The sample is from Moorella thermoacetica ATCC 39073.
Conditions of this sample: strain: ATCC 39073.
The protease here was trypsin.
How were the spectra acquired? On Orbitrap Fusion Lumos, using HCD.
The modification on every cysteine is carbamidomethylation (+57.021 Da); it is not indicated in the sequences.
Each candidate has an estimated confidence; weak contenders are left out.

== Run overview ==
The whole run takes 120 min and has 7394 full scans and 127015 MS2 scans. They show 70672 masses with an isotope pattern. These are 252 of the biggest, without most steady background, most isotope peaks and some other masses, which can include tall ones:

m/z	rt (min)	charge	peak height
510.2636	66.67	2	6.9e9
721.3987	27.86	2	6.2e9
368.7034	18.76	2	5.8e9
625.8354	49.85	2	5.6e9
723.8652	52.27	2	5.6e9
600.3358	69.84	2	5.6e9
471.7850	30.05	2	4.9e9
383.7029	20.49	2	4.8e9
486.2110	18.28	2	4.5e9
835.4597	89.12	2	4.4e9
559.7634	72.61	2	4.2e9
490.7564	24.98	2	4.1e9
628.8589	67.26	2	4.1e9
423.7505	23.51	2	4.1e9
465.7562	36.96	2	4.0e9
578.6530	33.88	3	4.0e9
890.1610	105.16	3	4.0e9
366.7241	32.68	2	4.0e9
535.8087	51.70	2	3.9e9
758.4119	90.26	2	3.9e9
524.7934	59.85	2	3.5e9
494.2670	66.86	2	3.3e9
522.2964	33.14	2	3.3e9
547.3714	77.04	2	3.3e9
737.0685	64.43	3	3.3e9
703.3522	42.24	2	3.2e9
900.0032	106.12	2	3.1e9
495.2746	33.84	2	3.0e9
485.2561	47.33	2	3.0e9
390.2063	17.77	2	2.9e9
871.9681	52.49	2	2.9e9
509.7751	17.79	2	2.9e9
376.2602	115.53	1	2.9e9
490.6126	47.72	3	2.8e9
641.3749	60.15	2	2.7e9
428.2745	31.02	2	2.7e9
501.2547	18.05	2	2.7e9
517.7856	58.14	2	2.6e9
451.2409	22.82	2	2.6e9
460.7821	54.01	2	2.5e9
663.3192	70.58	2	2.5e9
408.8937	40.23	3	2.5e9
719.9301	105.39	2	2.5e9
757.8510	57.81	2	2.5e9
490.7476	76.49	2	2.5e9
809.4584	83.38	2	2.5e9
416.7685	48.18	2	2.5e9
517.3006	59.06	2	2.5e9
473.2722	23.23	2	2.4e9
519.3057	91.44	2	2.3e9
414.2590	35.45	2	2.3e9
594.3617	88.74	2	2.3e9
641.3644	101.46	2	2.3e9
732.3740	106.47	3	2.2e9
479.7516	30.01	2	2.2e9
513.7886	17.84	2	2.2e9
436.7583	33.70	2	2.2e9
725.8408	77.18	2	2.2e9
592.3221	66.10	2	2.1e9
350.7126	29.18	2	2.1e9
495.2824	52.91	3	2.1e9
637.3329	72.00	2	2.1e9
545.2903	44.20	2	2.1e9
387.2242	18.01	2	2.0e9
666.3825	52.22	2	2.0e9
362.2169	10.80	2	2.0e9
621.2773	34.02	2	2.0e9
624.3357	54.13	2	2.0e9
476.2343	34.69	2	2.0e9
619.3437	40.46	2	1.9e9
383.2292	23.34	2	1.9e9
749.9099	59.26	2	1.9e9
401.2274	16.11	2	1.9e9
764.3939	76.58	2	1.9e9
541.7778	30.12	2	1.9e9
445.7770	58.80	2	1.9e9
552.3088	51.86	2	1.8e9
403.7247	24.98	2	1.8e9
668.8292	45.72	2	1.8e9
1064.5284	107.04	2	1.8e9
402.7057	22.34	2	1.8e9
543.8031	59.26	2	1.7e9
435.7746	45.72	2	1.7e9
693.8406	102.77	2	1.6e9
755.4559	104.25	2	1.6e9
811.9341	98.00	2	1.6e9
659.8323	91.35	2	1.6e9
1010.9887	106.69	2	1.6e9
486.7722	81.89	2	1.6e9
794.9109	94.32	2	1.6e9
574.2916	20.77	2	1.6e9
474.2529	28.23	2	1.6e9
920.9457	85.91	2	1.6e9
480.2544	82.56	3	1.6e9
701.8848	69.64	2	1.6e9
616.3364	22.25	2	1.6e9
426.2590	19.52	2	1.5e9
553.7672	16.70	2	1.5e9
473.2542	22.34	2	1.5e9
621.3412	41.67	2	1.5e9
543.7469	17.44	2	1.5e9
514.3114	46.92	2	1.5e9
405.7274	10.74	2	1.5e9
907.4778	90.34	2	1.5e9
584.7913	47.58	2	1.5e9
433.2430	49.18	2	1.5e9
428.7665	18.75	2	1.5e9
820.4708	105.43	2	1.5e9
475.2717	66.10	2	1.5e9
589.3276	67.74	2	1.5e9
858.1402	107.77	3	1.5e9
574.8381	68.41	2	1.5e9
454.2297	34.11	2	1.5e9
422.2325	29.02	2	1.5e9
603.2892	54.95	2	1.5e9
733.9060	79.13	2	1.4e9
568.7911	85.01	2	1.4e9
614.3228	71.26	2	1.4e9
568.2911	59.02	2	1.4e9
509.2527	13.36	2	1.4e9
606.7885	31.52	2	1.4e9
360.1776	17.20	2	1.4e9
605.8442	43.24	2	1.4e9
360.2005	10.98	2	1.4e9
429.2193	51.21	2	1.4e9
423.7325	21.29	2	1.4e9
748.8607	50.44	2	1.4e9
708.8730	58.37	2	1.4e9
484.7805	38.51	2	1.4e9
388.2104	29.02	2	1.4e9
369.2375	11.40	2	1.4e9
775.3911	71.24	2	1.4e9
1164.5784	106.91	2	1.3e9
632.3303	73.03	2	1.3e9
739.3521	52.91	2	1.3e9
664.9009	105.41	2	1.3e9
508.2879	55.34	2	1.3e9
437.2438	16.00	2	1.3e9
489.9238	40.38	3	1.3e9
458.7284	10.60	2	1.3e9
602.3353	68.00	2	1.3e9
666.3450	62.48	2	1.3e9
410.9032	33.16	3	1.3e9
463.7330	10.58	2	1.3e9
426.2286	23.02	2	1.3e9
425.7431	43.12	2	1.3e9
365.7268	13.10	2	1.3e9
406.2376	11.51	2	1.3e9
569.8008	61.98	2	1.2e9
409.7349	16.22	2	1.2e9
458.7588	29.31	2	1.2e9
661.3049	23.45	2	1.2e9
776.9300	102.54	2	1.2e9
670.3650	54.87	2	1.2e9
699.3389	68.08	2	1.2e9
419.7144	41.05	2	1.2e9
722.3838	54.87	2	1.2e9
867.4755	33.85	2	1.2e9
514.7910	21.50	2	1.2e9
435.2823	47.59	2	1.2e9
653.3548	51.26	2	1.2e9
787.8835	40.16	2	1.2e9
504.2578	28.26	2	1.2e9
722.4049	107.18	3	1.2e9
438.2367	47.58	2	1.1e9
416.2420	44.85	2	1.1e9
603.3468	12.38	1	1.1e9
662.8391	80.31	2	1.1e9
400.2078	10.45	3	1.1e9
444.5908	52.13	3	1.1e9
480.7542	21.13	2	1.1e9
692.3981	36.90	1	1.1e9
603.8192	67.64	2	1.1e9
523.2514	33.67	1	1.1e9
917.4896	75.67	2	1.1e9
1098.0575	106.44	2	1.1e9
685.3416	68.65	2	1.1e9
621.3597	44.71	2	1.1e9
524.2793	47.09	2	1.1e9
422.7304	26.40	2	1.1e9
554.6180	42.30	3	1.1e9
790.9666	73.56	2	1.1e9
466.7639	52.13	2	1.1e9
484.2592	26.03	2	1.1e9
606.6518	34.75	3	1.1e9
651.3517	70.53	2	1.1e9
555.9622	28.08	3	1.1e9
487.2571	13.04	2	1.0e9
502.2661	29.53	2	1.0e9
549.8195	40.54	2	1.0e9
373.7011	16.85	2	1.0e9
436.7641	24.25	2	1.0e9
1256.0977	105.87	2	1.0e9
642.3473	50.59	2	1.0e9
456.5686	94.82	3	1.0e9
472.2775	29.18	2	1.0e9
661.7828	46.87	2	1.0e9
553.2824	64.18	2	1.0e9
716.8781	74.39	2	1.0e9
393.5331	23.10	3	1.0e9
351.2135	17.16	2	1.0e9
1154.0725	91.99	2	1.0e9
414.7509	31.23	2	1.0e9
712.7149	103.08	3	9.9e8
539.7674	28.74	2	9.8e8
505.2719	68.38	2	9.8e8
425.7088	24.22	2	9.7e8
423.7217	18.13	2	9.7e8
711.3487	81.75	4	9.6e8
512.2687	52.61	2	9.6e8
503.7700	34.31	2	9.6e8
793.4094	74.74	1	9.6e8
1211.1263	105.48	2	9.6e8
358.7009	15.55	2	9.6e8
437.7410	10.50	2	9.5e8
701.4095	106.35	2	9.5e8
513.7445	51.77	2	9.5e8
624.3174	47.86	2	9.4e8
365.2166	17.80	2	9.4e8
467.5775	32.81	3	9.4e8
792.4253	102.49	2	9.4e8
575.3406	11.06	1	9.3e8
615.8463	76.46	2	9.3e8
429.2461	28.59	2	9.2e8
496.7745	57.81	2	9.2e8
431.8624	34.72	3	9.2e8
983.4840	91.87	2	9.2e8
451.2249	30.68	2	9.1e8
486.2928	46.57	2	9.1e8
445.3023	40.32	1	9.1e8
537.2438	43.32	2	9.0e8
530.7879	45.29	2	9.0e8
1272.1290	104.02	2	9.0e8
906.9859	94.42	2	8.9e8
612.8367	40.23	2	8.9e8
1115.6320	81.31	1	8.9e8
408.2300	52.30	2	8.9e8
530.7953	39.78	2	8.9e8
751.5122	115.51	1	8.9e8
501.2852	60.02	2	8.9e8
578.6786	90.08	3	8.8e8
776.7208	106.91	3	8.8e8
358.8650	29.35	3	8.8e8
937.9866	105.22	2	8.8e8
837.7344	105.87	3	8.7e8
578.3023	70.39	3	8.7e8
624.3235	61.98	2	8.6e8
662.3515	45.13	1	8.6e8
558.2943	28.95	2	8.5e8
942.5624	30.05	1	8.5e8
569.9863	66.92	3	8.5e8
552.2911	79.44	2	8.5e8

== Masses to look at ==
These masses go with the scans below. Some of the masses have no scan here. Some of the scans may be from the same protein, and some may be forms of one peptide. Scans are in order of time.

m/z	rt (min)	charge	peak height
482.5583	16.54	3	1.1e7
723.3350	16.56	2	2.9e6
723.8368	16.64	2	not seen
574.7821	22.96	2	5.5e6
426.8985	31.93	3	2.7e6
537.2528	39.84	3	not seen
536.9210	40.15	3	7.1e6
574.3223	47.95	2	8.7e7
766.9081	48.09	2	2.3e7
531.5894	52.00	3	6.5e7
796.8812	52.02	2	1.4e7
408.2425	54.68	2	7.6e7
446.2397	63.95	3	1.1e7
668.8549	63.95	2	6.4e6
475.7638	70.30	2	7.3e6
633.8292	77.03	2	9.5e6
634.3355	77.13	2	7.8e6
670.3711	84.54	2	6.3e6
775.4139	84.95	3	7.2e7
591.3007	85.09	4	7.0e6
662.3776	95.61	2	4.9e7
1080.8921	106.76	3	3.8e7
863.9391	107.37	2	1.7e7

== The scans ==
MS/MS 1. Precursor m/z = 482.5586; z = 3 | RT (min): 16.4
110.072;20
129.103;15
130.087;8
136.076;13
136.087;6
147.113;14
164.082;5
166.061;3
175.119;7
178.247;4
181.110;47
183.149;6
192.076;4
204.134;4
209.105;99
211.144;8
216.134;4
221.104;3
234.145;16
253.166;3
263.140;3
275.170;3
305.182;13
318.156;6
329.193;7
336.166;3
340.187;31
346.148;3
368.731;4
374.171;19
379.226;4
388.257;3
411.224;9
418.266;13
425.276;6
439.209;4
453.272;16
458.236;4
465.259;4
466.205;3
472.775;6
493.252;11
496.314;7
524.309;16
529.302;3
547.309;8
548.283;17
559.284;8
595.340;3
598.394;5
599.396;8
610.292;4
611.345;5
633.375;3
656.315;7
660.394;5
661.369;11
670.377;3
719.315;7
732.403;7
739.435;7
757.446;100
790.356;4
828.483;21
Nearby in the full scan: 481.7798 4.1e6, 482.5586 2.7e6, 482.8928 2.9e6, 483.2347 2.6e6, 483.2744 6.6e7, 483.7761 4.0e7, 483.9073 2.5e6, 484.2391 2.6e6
Peaks accounted for:
* 175.119 = y1 +R
* 329.193 = y3 +GP
* 458.236 = y4 +E
* 559.284 = y5 +T
* 719.315 = y6 +C
* 790.356 = y7 +A
* 209.105 = b2 +AH
* 493.252 = b6
* 656.315 = b7 +Y
* 181.110 = a2
* 465.259 = a6
* 110.072 = imm. H
* 136.076 = imm. Y
Putative IDs:
1) AHAGGVYACTEGPR | 99%
From: Probable 6-oxopurine nucleoside phosphorylase (Moth_0705, Q2RKL6)

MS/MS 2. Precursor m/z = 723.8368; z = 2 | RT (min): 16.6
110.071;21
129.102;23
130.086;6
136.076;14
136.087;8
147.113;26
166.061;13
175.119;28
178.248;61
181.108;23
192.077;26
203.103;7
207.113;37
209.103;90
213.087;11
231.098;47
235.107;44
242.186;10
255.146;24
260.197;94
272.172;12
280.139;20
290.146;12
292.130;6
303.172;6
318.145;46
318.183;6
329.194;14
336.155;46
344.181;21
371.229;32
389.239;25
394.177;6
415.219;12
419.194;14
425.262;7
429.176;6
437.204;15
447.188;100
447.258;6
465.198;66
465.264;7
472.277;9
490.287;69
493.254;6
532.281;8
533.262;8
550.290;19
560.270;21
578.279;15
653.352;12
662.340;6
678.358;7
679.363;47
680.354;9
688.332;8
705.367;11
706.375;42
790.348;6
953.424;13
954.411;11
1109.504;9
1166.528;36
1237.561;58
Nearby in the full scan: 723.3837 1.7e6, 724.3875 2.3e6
Peaks accounted for:
* 175.119 = y1 +R
* 272.172 = y2 +P
* 329.194 = y3 +G
* 790.348 = y7
* 953.424 = y8 +Y
* 1109.504 = y10 +GV
* 1166.528 = y11 +G
* 1237.561 = y12 +A
* 209.103 = b2 +AH
* 280.139 = b3 +A
* 493.254 = b6 +GGV
* 255.146 = y2-NH3
* 181.108 = a2
* 110.071 = imm. H
* 136.076 = imm. Y
Putative IDs:
1) AHAGGVYACTEGPR picked at isotope +1 | 99%
From: Probable 6-oxopurine nucleoside phosphorylase (Moth_0705, Q2RKL6)

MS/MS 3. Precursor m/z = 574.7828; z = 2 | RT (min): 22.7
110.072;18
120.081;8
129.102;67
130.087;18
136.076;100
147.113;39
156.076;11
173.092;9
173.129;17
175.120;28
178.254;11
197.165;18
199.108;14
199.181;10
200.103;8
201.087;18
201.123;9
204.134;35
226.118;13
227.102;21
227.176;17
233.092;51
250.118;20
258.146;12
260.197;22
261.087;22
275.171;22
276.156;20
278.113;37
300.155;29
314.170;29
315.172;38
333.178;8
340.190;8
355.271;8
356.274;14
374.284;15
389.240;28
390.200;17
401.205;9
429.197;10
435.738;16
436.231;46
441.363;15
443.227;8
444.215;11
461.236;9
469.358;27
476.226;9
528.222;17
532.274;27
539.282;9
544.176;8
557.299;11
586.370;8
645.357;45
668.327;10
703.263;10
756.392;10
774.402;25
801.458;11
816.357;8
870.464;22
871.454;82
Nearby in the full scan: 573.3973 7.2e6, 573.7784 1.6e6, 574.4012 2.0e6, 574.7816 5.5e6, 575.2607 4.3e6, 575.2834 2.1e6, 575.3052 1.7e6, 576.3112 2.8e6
Peaks accounted for:
* 147.113 = y1 +K
* 204.134 = y2 +G
* 333.178 = y3 +E
* 774.402 = y7
* 871.454 = y8 +P
* 436.231 = y8++
* 278.113 = b2 +YN
* 129.102 = y1-H2O
* 130.087 = y1-NH3
* 444.215 = y4-H2O
* 756.392 = y7-H2O
* 261.087 = b2-NH3
* 250.118 = a2
* 314.170 = int LAE
* 539.282 = int PQLAE
* 668.327 = int PQLAEE
* 136.076 = imm. Y
Putative IDs:
1) YNPQLAEEGK | 80%
From: Pyruvate:ferredoxin oxidoreductase (nifJ, A0A1J5NU43, Neomoorella thermoacetica), if the peptide is right

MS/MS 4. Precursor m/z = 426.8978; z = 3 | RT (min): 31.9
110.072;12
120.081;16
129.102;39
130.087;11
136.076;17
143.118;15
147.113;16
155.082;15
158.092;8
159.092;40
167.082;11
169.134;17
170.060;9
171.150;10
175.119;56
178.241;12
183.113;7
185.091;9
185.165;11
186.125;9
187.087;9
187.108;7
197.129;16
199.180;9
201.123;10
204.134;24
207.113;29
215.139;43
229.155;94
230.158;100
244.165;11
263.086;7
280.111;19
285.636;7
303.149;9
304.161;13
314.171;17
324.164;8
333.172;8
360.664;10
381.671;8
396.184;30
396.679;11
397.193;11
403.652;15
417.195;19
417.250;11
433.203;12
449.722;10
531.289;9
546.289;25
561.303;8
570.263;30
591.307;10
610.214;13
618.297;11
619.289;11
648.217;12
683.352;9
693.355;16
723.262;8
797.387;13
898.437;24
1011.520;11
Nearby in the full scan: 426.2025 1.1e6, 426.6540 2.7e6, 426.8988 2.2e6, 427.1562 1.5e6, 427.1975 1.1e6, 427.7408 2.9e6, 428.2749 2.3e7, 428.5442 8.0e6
Peaks accounted for:
* 175.119 = y1 +R
* 304.161 = y2 +E
* 433.203 = y3 +E
* 570.263 = y4 +H
* 285.636 = y4++
* 683.352 = y5 +I
* 797.387 = y6 +N
* 898.437 = y7 +T
* 449.722 = y7++
* 1011.520 = y8 +L
* 591.307 = y10++ +GI
* 155.082 = b2 +PG
* 158.092 = y1-NH3
* 333.172 = y5-H2O++
* 110.072 = imm. H
Putative IDs:
1) PGILTNIHEER | 99%
From: Probable 6-oxopurine nucleoside phosphorylase (Moth_0705, Q2RKL6)

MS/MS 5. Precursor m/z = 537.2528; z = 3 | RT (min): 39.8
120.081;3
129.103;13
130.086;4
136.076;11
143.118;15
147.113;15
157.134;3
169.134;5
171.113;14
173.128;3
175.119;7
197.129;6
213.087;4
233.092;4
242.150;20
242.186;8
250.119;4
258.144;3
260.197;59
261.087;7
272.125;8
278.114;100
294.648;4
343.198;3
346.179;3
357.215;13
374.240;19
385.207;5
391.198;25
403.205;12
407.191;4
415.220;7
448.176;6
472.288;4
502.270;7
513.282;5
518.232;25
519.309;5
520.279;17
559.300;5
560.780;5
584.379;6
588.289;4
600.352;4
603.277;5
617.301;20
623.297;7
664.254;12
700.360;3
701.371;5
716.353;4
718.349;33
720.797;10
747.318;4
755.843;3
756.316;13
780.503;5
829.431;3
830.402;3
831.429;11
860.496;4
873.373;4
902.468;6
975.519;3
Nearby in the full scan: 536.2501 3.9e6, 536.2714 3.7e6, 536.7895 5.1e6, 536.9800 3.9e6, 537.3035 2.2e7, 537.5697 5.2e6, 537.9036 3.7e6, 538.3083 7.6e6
Peaks accounted for: none made
Putative IDs: no peptide assigned

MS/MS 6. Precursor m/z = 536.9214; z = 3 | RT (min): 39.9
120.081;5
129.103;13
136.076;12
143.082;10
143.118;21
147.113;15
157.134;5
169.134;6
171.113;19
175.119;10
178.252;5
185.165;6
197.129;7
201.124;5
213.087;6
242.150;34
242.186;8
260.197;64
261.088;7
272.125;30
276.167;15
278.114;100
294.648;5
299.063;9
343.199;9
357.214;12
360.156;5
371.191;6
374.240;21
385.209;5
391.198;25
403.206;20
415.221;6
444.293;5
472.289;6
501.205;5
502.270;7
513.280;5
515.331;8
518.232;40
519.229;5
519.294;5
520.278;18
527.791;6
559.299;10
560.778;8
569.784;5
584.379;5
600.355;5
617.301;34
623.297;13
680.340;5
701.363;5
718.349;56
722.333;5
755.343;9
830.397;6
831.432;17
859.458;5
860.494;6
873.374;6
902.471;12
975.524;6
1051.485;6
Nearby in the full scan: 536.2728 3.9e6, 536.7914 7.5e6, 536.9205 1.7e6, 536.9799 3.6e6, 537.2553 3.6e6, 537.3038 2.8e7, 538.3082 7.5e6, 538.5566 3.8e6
Peaks accounted for:
* 175.119 = y1 +R
* 623.297 = y5
* 1051.485 = y9
* 755.343 = y13++
* 873.374 = b8
* 559.299 = y5-CH4SO
* 129.103 = a2
* 120.081 = imm. F
* 136.076 = imm. Y
Putative IDs:
1) VGTYHGEEIGFM[Oxidation]PR | 90%
From: Probable 6-oxopurine nucleoside phosphorylase (Moth_0705, Q2RKL6)
Probable second peptide in the scan: GLALTVDGNGR, 2+, precursor 536.79. Ions: b2 171.113, b3 242.150, y4 403.206, y5 518.232, y6 617.301, y7 718.349, y8 831.432, y9 902.471

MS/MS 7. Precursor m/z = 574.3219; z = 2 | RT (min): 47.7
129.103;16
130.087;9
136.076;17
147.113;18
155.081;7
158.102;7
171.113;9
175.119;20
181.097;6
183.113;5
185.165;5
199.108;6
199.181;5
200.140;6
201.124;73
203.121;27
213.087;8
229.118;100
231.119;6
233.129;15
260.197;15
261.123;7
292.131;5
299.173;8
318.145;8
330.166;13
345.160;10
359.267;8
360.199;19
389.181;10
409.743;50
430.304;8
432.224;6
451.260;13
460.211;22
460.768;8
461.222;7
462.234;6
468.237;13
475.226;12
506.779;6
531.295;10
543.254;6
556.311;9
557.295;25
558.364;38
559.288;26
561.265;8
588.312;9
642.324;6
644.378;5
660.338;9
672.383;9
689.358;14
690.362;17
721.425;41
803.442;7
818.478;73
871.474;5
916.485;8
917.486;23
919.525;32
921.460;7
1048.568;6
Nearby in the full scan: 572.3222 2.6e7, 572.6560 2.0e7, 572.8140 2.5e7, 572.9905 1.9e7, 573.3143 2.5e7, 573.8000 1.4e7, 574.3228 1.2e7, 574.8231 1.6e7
Peaks accounted for:
* 147.113 = y1 +K
* 260.197 = y2 +L
* 359.267 = y3 +V
* 430.304 = y4 +A
* 558.364 = y6 +GA
* 721.425 = y7 +Y
* 818.478 = y8 +P
* 409.743 = y8++
* 919.525 = y9 +T
* 1048.568 = y10 +E
* 229.118 = b2 +VE
* 330.166 = b3 +T
* 129.103 = y1-H2O
* 130.087 = y1-NH3
* 451.260 = y9-H2O++
* 201.124 = a2
* 171.113 = int AV
* 181.097 = int TP-H2O
* 199.108 = int TP
* 233.129 = int PY-CO
* 261.123 = int PY
* 292.131 = int YGA
* 299.173 = int GAAV
* 318.145 = int PYG
* 389.181 = int PYGA
* 136.076 = imm. Y
Putative IDs:
1) VETPYGAAVLK | 99%
From: Probable 6-oxopurine nucleoside phosphorylase (Moth_0705, Q2RKL6)
Probable second peptide in the scan: MVNLTIDGQR, 2+, precursor 573.80. Ions: y1 175.119, b3 345.160, y3 360.199, y4 475.226, b5 559.288, y5 588.312, y6 689.358, y8 916.485

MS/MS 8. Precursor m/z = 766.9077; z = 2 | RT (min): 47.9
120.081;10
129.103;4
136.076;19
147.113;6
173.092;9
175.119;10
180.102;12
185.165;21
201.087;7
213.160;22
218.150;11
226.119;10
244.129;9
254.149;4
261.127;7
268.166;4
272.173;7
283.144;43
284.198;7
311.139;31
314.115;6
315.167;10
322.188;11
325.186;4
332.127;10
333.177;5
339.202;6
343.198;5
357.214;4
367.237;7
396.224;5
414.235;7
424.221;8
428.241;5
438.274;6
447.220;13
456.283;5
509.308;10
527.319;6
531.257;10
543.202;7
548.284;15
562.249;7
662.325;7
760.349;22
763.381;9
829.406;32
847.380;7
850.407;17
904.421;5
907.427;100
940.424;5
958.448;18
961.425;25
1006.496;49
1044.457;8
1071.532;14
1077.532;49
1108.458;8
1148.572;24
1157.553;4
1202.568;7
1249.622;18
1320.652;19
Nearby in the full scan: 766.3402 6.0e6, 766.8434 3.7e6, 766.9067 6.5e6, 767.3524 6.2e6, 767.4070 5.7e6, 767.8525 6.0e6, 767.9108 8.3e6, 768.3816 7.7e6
Peaks accounted for:
* 175.119 = y1 +R
* 322.188 = y2 +F
* 548.284 = y4 +PE
* 662.325 = y5 +N
* 763.381 = y6 +T
* 850.407 = y7 +S
* 907.427 = y8 +G
* 1006.496 = y9 +V
* 1077.532 = y10 +A
* 1148.572 = y11 +A
* 1249.622 = y12 +T
* 1320.652 = y13 +A
* 213.160 = b2 +VL
* 284.198 = b3 +A
* 456.283 = b5 +TA
* 527.319 = b6 +A
* 531.257 = y4-NH3
* 367.237 = b4-H2O
* 438.274 = b5-H2O
* 509.308 = b6-H2O
* 185.165 = a2
* 173.092 = int AT
* 226.119 = int ATA-H2O
* 244.129 = int ATA
* 315.167 = int ATAA
* 343.198 = int TAAV
* 357.214 = int LATA
* 120.081 = imm. F
Putative IDs:
1) VLATAAVGSTNPEFR | 99%
From: Probable 6-oxopurine nucleoside phosphorylase (Moth_0705, Q2RKL6)

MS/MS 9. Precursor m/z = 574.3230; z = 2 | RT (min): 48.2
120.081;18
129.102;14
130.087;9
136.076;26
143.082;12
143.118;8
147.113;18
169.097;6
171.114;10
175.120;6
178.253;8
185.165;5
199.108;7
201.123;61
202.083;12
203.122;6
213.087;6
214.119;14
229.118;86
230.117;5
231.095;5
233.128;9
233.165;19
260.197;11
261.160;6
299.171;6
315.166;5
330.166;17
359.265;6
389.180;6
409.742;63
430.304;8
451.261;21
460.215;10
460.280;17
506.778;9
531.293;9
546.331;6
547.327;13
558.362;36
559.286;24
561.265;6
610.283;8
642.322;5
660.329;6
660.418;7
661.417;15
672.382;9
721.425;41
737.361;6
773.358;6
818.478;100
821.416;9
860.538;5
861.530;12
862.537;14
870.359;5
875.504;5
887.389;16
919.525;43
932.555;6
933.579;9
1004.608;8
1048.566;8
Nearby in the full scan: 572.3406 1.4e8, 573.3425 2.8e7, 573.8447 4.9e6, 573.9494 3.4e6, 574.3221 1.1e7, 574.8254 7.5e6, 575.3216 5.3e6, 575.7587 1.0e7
The same precursor as scan 7 and at about the same time. Recurring here: that scan's y3, y4, y6, y7, y8, y8++, y9 and y10.
Peaks accounted for:
* 147.113 = y1 +K
* 260.197 = y2 +L
* 359.265 = y3 +V
* 430.304 = y4 +A
* 558.362 = y6 +GA
* 721.425 = y7 +Y
* 818.478 = y8 +P
* 409.742 = y8++
* 919.525 = y9 +T
* 1048.566 = y10 +E
* 229.118 = b2 +VE
* 330.166 = b3 +T
* 129.102 = y1-H2O
* 130.087 = y1-NH3
* 451.261 = y9-H2O++
* 201.123 = a2
* 143.082 = int AA
* 143.118 = int AV-CO
* 171.114 = int AV
* 199.108 = int TP
* 299.171 = int GAAV
* 389.180 = int PYGA
* 559.286 = int PYGAAV
* 136.076 = imm. Y
Putative IDs:
1) VETPYGAAVLK | 99%
From: Probable 6-oxopurine nucleoside phosphorylase (Moth_0705, Q2RKL6)

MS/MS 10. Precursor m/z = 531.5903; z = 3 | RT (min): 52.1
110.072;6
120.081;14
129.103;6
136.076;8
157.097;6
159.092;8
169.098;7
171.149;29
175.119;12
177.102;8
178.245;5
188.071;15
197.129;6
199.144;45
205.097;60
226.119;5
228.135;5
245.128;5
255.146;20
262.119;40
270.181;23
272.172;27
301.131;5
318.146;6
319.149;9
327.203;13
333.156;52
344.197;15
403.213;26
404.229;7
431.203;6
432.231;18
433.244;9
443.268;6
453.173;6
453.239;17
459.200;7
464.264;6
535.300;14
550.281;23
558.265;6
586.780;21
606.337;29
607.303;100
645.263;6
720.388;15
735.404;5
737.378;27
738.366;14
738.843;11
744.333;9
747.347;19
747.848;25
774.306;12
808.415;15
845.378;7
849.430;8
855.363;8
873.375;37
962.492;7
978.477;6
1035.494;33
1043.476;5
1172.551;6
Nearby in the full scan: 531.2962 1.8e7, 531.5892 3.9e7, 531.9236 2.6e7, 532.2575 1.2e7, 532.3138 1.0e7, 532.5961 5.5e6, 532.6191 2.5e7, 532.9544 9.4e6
Relative to scan 6, this peptide measures about 15.99 Da lighter. Shared peaks include scan 6's b8 and y1. Moved by the same mass, divided by the ion's charge: scan 6's y5 to 607.303, y9 to 1035.494, y13++ to 747.347.
Peaks accounted for:
* 175.119 = y1 +R
* 272.172 = y2 +P
* 403.213 = y3 +M
* 550.281 = y4 +F
* 607.303 = y5 +G
* 720.388 = y6 +I
* 849.430 = y7 +E
* 978.477 = y8 +E
* 1035.494 = y9 +G
* 1172.551 = y10 +H
* 586.780 = y10++
* 747.347 = y13++ +GTY
* 157.097 = b2 +VG
* 558.265 = b5 +TYH
* 744.333 = b7 +GE
* 873.375 = b8 +E
* 1043.476 = b10 +IG
* 255.146 = y2-NH3
* 855.363 = b8-H2O
* 129.103 = a2
* 845.378 = a8
* 177.102 = int GF-CO
* 205.097 = int GF
* 301.131 = int YH
* 453.173 = int HGEE
* 459.200 = int GTYH
* 110.072 = imm. H
* 120.081 = imm. F
* 136.076 = imm. Y
* 747.848 = y13++ isotope
Putative IDs:
1) VGTYHGEEIGFMPR | 99%
From: Probable 6-oxopurine nucleoside phosphorylase (Moth_0705, Q2RKL6)
Probable second peptide in the scan: VGPAMAAAFAR, 2+, precursor 531.28. Ions: y4 464.264, y5 535.300, y6 606.337, y7 737.378, y8 808.415, y10 962.492

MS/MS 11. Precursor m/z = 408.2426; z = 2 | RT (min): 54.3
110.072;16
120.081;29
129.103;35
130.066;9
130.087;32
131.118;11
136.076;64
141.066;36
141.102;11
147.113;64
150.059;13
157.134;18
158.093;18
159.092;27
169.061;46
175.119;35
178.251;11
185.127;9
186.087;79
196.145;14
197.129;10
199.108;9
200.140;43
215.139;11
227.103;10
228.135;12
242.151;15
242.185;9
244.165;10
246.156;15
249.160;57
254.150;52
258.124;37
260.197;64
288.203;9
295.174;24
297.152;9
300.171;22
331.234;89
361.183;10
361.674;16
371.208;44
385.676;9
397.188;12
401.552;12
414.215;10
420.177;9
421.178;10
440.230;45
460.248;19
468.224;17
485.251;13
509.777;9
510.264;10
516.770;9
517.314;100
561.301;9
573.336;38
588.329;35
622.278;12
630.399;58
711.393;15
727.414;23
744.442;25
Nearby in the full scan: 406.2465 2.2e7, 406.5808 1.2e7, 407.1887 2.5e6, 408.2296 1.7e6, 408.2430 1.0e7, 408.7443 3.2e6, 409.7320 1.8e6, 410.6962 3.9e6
Peaks accounted for:
* 147.113 = y1 +K
* 260.197 = y2 +L
* 331.234 = y3 +A
* 517.314 = y4 +W
* 630.399 = y5 +I
* 744.442 = y6 +N
* 186.087 = b2 +AN
* 485.251 = b4 +IW
* 129.103 = y1-H2O
* 130.087 = y1-NH3
* 242.185 = y2-H2O
* 727.414 = y6-NH3
* 169.061 = b2-NH3
* 468.224 = b4-NH3
* 158.093 = a2
* 371.208 = int IWA
* 414.215 = int NIW
* 159.092 = imm. W
Putative IDs:
1) ANIWALK | 99%
From: Probable 6-oxopurine nucleoside phosphorylase (Moth_0705, Q2RKL6)

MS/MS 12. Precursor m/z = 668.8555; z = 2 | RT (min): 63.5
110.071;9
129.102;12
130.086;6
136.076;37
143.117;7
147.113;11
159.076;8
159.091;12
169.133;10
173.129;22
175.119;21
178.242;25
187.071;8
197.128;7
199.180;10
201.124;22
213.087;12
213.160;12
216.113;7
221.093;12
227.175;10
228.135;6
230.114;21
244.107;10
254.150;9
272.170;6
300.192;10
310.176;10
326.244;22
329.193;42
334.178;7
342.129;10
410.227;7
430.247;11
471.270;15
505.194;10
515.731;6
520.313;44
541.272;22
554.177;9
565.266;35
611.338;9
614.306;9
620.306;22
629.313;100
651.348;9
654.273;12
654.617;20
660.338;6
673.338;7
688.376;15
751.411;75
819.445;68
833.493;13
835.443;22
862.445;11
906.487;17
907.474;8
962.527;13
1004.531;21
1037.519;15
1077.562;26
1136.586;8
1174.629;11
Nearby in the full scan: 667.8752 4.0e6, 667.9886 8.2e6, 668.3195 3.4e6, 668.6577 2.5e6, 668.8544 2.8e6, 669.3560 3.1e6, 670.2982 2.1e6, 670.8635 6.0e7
Peaks accounted for:
* 175.119 = y1 +R
* 688.376 = y7
* 835.443 = y8 +F
* 906.487 = y9 +A
* 1037.519 = y10 +M
* 1136.586 = y11 +V
* 201.124 = b2 +TV
* 300.192 = b3 +V
* 173.129 = a2
* 660.338 = prec-NH3++
Putative IDs:
1) TVVMAFGGNAITR | 90%

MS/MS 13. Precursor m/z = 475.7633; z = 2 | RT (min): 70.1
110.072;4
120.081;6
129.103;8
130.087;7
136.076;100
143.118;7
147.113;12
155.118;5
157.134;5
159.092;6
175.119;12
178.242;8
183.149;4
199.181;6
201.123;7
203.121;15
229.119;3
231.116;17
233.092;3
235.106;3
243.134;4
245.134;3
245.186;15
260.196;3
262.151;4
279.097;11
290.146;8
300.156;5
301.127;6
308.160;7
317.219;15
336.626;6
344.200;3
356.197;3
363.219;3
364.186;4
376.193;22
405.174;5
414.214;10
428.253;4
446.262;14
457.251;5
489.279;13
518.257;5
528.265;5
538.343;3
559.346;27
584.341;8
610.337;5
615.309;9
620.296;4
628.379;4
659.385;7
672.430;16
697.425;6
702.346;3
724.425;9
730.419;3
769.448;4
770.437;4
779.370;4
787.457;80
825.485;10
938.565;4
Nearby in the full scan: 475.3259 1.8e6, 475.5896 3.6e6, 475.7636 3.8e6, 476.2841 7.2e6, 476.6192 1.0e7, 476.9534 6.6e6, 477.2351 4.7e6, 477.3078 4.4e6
Peaks accounted for:
* 147.113 = y1 +K
* 260.196 = y2 +I
* 317.219 = y3 +G
* 446.262 = y4 +E
* 559.346 = y5 +L
* 672.430 = y6 +L
* 787.457 = y7 +D
* 279.097 = b2 +YD
* 129.103 = y1-H2O
* 130.087 = y1-NH3
* 428.253 = y4-H2O
* 769.448 = y7-H2O
* 770.437 = y7-NH3
* 364.186 = a3
* 201.123 = int DL-CO
* 229.119 = int DL
* 243.134 = int LE
* 300.156 = int LEG
* 136.076 = imm. Y
Putative IDs:
1) YDLLEGIK | 99%
From: Pyruvate:ferredoxin oxidoreductase (nifJ, A0A1J5NU43, Neomoorella thermoacetica)

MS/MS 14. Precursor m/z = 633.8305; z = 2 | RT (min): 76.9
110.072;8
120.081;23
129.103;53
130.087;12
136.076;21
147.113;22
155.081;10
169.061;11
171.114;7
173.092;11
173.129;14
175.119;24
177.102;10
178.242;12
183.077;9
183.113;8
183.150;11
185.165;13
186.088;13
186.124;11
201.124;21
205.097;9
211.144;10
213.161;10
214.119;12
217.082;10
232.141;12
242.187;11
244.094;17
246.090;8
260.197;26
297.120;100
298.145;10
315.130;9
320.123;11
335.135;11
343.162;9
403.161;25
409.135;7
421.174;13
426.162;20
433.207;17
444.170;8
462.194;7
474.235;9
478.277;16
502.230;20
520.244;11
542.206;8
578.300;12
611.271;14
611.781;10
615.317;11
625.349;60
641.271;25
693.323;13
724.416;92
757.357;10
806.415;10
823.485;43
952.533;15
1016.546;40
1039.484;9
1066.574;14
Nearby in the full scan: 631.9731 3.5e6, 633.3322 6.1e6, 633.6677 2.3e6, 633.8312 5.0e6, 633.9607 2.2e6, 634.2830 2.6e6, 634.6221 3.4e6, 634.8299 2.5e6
Peaks accounted for:
* 175.119 = y1 +R
* 232.141 = y2 +G
* 478.277 = y4 +FV
* 625.349 = y5 +F
* 724.416 = y6 +V
* 823.485 = y7 +V
* 952.533 = y8 +E
* 1066.574 = y9 +N
* 315.130 = b3 +EAN
* 444.170 = b4 +E
* 183.077 = b2-H2O
* 297.120 = b3-H2O
* 426.162 = b4-H2O
* 173.092 = a2
* 186.088 = int AN
* 244.094 = int NE
* 343.162 = int NEV
* 120.081 = imm. F
Putative IDs:
1) EANEVVFFVGR | 99%
From: CNNM transmembrane domain-containing protein (Moth_1512, Q2RIB8)

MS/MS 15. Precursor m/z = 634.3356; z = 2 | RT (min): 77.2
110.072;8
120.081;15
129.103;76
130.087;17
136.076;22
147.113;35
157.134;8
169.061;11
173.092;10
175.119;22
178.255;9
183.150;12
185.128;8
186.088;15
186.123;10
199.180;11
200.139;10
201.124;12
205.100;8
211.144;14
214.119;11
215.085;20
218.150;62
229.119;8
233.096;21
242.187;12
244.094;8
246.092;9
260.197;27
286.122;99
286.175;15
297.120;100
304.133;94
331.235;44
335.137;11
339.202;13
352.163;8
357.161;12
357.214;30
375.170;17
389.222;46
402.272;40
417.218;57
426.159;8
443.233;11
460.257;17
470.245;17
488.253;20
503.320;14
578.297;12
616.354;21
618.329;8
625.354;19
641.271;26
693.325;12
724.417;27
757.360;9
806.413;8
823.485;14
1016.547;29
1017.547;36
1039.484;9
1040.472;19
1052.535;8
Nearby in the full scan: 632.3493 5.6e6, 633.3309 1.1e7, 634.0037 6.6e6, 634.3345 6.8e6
Peaks accounted for:
* 175.119 = y1 +R
* 625.354 = y5
* 724.417 = y6 +V
* 823.485 = y7 +V
* 297.120 = b3-H2O
* 426.159 = b4-H2O
* 173.092 = a2
* 120.081 = imm. F
Putative IDs:
1) EANEVVFFVGR picked at isotope +1 | 45%
From: CNNM transmembrane domain-containing protein (Moth_1512, Q2RIB8), if the peptide is right

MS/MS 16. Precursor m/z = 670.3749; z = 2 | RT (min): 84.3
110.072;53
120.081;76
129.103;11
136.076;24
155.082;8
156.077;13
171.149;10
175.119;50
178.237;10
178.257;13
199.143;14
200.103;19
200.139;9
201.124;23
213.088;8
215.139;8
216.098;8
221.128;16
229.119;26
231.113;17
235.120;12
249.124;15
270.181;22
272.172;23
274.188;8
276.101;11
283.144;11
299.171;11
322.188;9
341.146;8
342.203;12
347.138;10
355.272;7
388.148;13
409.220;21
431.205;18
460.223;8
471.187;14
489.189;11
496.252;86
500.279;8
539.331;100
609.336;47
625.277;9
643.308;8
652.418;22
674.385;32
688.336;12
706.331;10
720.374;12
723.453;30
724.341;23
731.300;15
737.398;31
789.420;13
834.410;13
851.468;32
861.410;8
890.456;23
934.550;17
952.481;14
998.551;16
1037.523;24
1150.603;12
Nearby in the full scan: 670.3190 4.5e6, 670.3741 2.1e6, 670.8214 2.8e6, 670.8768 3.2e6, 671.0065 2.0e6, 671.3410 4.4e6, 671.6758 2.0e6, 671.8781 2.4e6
Peaks accounted for:
* 175.119 = y1 +R
* 272.172 = y2 +P
* 539.331 = y5 +PGI
* 652.418 = y6 +I
* 723.453 = y7 +A
* 998.551 = y9 +M[Oxidation]Q
* 229.119 = b2 +DL
* 342.203 = b3 +I
* 688.336 = b6 +M[Oxidation]QA
* 934.550 = y9-CH4SO
* 201.124 = a2
* 347.138 = int M[Oxidation]QA
* 460.223 = int IM[Oxidation]QA
Putative IDs:
1) DLIM[Oxidation]QAIPGIPR | 99%
From: Probable 6-oxopurine nucleoside phosphorylase (Moth_0705, Q2RKL6)

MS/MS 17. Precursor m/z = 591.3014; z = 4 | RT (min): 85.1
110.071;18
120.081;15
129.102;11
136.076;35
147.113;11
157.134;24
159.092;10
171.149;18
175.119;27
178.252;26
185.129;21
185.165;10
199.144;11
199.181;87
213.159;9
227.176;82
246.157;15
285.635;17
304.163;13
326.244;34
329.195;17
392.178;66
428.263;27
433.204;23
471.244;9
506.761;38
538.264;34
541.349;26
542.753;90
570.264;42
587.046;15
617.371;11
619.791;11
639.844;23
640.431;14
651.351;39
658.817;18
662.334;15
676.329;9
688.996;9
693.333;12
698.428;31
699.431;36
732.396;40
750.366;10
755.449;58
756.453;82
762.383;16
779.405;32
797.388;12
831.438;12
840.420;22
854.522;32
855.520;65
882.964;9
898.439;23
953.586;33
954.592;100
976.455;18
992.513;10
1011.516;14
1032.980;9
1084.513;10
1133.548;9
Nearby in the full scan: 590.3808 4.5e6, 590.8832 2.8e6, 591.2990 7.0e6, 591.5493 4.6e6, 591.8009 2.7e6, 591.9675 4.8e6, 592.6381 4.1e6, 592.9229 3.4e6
Against scan 4, the neutral mass is about 1083.50 Da heavier. Shared peaks include scan 4's y1, y2, y3, y4, y4++, y6, y7 and y8.
Peaks accounted for:
* 175.119 = y1 +R
* 304.163 = y2 +E
* 433.204 = y3 +E
* 570.264 = y4 +H
* 285.635 = y4++
* 797.388 = y6 +NI
* 898.439 = y7 +T
* 1011.516 = y8 +L
* 639.844 = y11++ +PGI
* 976.455 = y18++
* 1032.980 = y19++ +I
* 688.996 = y19+++
* 750.366 = y21+++ +AI
* 185.129 = b2 +IA
* 1084.513 = b11
* 157.134 = a2
* 587.046 = prec-NH3++++
* 110.071 = imm. H
* 136.076 = imm. Y
Putative IDs:
1) IAIIGGSGVYDPGILTNIHEER, carrying a potassium ion in place of a proton (+37.956 Da) at an undetermined site | 90%
From: Probable 6-oxopurine nucleoside phosphorylase (Moth_0705, Q2RKL6)

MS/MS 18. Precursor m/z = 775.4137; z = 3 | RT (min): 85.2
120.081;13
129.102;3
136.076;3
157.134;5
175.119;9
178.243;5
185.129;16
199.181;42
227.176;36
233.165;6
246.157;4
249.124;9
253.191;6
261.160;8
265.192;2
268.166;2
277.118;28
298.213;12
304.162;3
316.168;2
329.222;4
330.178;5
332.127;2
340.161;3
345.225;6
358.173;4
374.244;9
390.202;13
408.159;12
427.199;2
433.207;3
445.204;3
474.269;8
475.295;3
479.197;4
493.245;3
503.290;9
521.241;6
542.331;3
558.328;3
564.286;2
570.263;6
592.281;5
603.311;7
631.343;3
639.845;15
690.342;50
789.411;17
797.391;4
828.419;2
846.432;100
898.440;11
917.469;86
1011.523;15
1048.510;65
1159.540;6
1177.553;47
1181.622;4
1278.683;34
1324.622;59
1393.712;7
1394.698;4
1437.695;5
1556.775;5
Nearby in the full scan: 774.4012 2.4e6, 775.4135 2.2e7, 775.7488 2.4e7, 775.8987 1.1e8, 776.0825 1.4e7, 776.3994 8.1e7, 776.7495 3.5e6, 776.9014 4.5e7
Against scan 17, the neutral mass is about 37.96 Da lighter. The peaks in common include that scan's y1, y2, y3, y4, y6, y7, y8 and y11++.
Peaks accounted for:
* 175.119 = y1 +R
* 304.162 = y2 +E
* 433.207 = y3 +E
* 570.263 = y4 +H
* 797.391 = y6 +NI
* 898.440 = y7 +T
* 1011.523 = y8 +L
* 1181.622 = y10 +GI
* 1278.683 = y11 +P
* 639.845 = y11++
* 1393.712 = y12 +D
* 1556.775 = y13 +Y
* 828.419 = y14++ +V
* 185.129 = b2 +IA
* 298.213 = b3 +I
* 157.134 = a2
* 268.166 = int PGI
* 136.076 = imm. Y
Putative IDs:
1) IAIIGGSGVYDPGILTNIHEER | 99%
From: Probable 6-oxopurine nucleoside phosphorylase (Moth_0705, Q2RKL6)
Probable second peptide in the scan: ILFEMAGVSEEVAR, 2+, precursor 775.90. Ions: b2 227.176, y2 246.157, y3 345.225, b3 374.244, y4 474.269, b4 503.290, y5 603.311, y6 690.342, y7 789.411, y8 846.432, y9 917.469, y10 1048.510, y11 1177.553, y12 1324.622

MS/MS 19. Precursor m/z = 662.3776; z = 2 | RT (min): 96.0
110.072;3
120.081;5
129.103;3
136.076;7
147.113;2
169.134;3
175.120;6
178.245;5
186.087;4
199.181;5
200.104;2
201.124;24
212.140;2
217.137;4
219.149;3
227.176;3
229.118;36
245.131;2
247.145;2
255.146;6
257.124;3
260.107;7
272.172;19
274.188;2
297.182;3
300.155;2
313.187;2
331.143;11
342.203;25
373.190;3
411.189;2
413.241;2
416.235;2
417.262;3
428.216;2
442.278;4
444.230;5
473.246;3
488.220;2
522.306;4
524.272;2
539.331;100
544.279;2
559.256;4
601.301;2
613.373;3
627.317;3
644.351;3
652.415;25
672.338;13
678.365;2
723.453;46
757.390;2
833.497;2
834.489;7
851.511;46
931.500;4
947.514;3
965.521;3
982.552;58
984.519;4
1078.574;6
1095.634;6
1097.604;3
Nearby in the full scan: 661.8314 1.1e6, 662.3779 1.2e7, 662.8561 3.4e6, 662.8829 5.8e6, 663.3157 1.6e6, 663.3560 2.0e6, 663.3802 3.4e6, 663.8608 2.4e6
Against scan 16, this peptide measures about 15.99 Da lighter. Shared peaks include that scan's b2, b3, y1, y2, y5, y6 and y7. Moved by the same mass: scan 16's b6 to 672.338, y9 to 982.552.
Peaks accounted for:
* 175.120 = y1 +R
* 272.172 = y2 +P
* 442.278 = y4 +GI
* 539.331 = y5 +P
* 652.415 = y6 +I
* 723.453 = y7 +A
* 851.511 = y8 +Q
* 982.552 = y9 +M
* 1095.634 = y10 +I
* 229.118 = b2 +DL
* 342.203 = b3 +I
* 473.246 = b4 +M
* 601.301 = b5 +Q
* 672.338 = b6 +A
* 255.146 = y2-NH3
* 522.306 = y5-NH3
* 834.489 = y8-NH3
* 965.521 = y9-NH3
* 201.124 = a2
* 199.181 = int LI-CO
* 200.104 = int QA
* 217.137 = int IM-CO
* 227.176 = int LI
* 245.131 = int IM
* 260.107 = int MQ
* 313.187 = int QAI
* 331.143 = int MQA
* 373.190 = int IMQ
* 444.230 = int IMQA
Putative IDs:
1) DLIMQAIPGIPR | 99%
From: Probable 6-oxopurine nucleoside phosphorylase (Moth_0705, Q2RKL6)

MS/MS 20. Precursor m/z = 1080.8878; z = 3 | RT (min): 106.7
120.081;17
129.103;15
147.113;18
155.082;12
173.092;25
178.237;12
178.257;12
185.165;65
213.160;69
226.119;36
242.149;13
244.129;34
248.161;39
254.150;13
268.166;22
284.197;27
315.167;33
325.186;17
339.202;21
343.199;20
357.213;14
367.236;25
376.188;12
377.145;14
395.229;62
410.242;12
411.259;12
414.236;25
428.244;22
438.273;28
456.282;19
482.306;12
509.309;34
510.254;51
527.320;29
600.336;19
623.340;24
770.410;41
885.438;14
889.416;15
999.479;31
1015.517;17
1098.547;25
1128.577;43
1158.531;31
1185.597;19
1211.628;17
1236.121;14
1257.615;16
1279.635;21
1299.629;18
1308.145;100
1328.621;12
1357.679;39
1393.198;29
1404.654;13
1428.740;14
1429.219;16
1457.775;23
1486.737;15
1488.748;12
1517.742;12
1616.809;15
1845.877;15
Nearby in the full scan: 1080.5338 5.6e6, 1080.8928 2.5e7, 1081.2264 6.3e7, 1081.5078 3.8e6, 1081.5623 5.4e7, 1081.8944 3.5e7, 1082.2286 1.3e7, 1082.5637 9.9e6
Relative to scan 8, this peptide measures about 1707.84 Da heavier. The peaks in common include that scan's b2, b3, b5 and b6.
Peaks accounted for:
* 147.113 = y1 +K
* 248.161 = y2 +T
* 395.229 = y3 +F
* 510.254 = y4 +D
* 623.340 = y5 +L
* 770.410 = y6 +F
* 885.438 = y7 +D
* 999.479 = y8 +N
* 1098.547 = y9 +V
* 1457.775 = y12 +FVI
* 1128.577 = y19++
* 1185.597 = y20++ +N
* 1279.635 = y22++ +ST
* 1308.145 = y23++ +G
* 1357.679 = y24++ +V
* 1393.198 = y25++ +A
* 213.160 = b2 +VL
* 284.197 = b3 +A
* 456.282 = b5 +TA
* 527.320 = b6 +A
* 1211.628 = b13
* 1015.517 = b20++
* 129.103 = y1-H2O
* 1299.629 = y23-NH3++
* 367.236 = b4-H2O
* 438.273 = b5-H2O
* 509.309 = b6-H2O
* 1488.748 = b28-NH3++
* 185.165 = a2
* 155.082 = int PG
* 173.092 = int AT
* 226.119 = int ATA-H2O
* 242.149 = int AAV
* 244.129 = int ATA
* 315.167 = int ATAA
* 343.199 = int TAAV
* 357.213 = int LATA
* 376.188 = int DFL
* 377.145 = int NDF
* 120.081 = imm. F
Putative IDs:
1) VLATAAVGSTNPEFRPGDFVIVNDFLDFTK | 99%
From: Probable 6-oxopurine nucleoside phosphorylase (Moth_0705, Q2RKL6)

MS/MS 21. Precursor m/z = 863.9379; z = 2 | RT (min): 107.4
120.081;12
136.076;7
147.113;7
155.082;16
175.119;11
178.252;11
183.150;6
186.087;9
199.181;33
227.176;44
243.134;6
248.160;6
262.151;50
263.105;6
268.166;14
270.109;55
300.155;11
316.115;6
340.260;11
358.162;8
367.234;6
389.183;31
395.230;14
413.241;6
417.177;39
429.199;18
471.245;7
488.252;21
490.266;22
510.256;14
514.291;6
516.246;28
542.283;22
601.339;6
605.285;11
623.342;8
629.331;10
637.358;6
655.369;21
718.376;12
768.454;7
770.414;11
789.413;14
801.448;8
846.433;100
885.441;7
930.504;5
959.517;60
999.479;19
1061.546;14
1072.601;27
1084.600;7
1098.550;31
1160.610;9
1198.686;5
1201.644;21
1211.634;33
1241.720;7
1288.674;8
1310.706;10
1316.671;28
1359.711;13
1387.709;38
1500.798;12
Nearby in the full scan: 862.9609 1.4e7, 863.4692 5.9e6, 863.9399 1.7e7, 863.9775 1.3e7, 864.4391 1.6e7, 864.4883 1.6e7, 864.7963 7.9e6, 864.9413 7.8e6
Against scan 20, the neutral mass is about 1513.78 Da lighter. Recurring here: scan 20's y2, y3, y4, y5, y6, y7, y8 and y9.
Peaks accounted for:
* 147.113 = y1 +K
* 248.160 = y2 +T
* 395.230 = y3 +F
* 510.256 = y4 +D
* 623.342 = y5 +L
* 770.414 = y6 +F
* 885.441 = y7 +D
* 999.479 = y8 +N
* 1098.550 = y9 +V
* 1211.634 = y10 +I
* 1310.706 = y11 +V
* 155.082 = b2 +PG
* 270.109 = b3 +D
* 417.177 = b4 +F
* 516.246 = b5 +V
* 629.331 = b6 +I
* 389.183 = a4
* 488.252 = a5
* 601.339 = a6
* 120.081 = imm. F
Putative IDs:
1) PGDFVIVNDFLDFTK | 99%
From: Probable 6-oxopurine nucleoside phosphorylase (Moth_0705, Q2RKL6)

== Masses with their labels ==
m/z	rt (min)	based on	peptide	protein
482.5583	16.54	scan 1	AHAGGVYACTEGPR	Moth_0705
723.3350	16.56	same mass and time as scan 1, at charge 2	AHAGGVYACTEGPR	Moth_0705
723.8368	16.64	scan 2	AHAGGVYACTEGPR picked at isotope +1	Moth_0705
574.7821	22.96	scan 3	YNPQLAEEGK (uncertain)	nifJ, if the peptide is right
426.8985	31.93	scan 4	PGILTNIHEER	Moth_0705
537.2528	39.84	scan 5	unlabelled	-
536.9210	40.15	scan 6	VGTYHGEEIGFM[Oxidation]PR	Moth_0705
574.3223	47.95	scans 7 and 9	VETPYGAAVLK	Moth_0705
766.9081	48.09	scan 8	VLATAAVGSTNPEFR	Moth_0705
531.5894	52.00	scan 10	VGTYHGEEIGFMPR	Moth_0705
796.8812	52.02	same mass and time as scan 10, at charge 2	VGTYHGEEIGFMPR	Moth_0705
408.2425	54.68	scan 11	ANIWALK	Moth_0705
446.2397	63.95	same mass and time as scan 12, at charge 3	TVVMAFGGNAITR	-
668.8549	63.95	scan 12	TVVMAFGGNAITR	-
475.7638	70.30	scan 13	YDLLEGIK	nifJ
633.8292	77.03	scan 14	EANEVVFFVGR	CNNM transmembrane domain-containing protein (Q2RIB8)
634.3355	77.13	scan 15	EANEVVFFVGR picked at isotope +1 (only a guess)	CNNM transmembrane domain-containing protein (Q2RIB8), if the peptide is right
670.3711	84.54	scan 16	DLIM[Oxidation]QAIPGIPR	Moth_0705
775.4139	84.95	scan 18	IAIIGGSGVYDPGILTNIHEER	Moth_0705
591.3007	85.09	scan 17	IAIIGGSGVYDPGILTNIHEER with a potassium ion in place of a proton (+37.956 Da); the site is not settled	Moth_0705
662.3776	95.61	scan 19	DLIMQAIPGIPR	Moth_0705
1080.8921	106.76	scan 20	VLATAAVGSTNPEFRPGDFVIVNDFLDFTK	Moth_0705
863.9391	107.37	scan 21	PGDFVIVNDFLDFTK	Moth_0705

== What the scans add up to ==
- Scans 1, 2, 4, 6, 7, 8, 9, 10, 11, 16, 17, 18, 19, 20 and 21: 10 peptides of Probable 6-oxopurine nucleoside phosphorylase (Moth_0705, Q2RKL6). These scans cover residues 3-49, 65-71, 78-107, 149-162 and 234-245 of its 260 residues.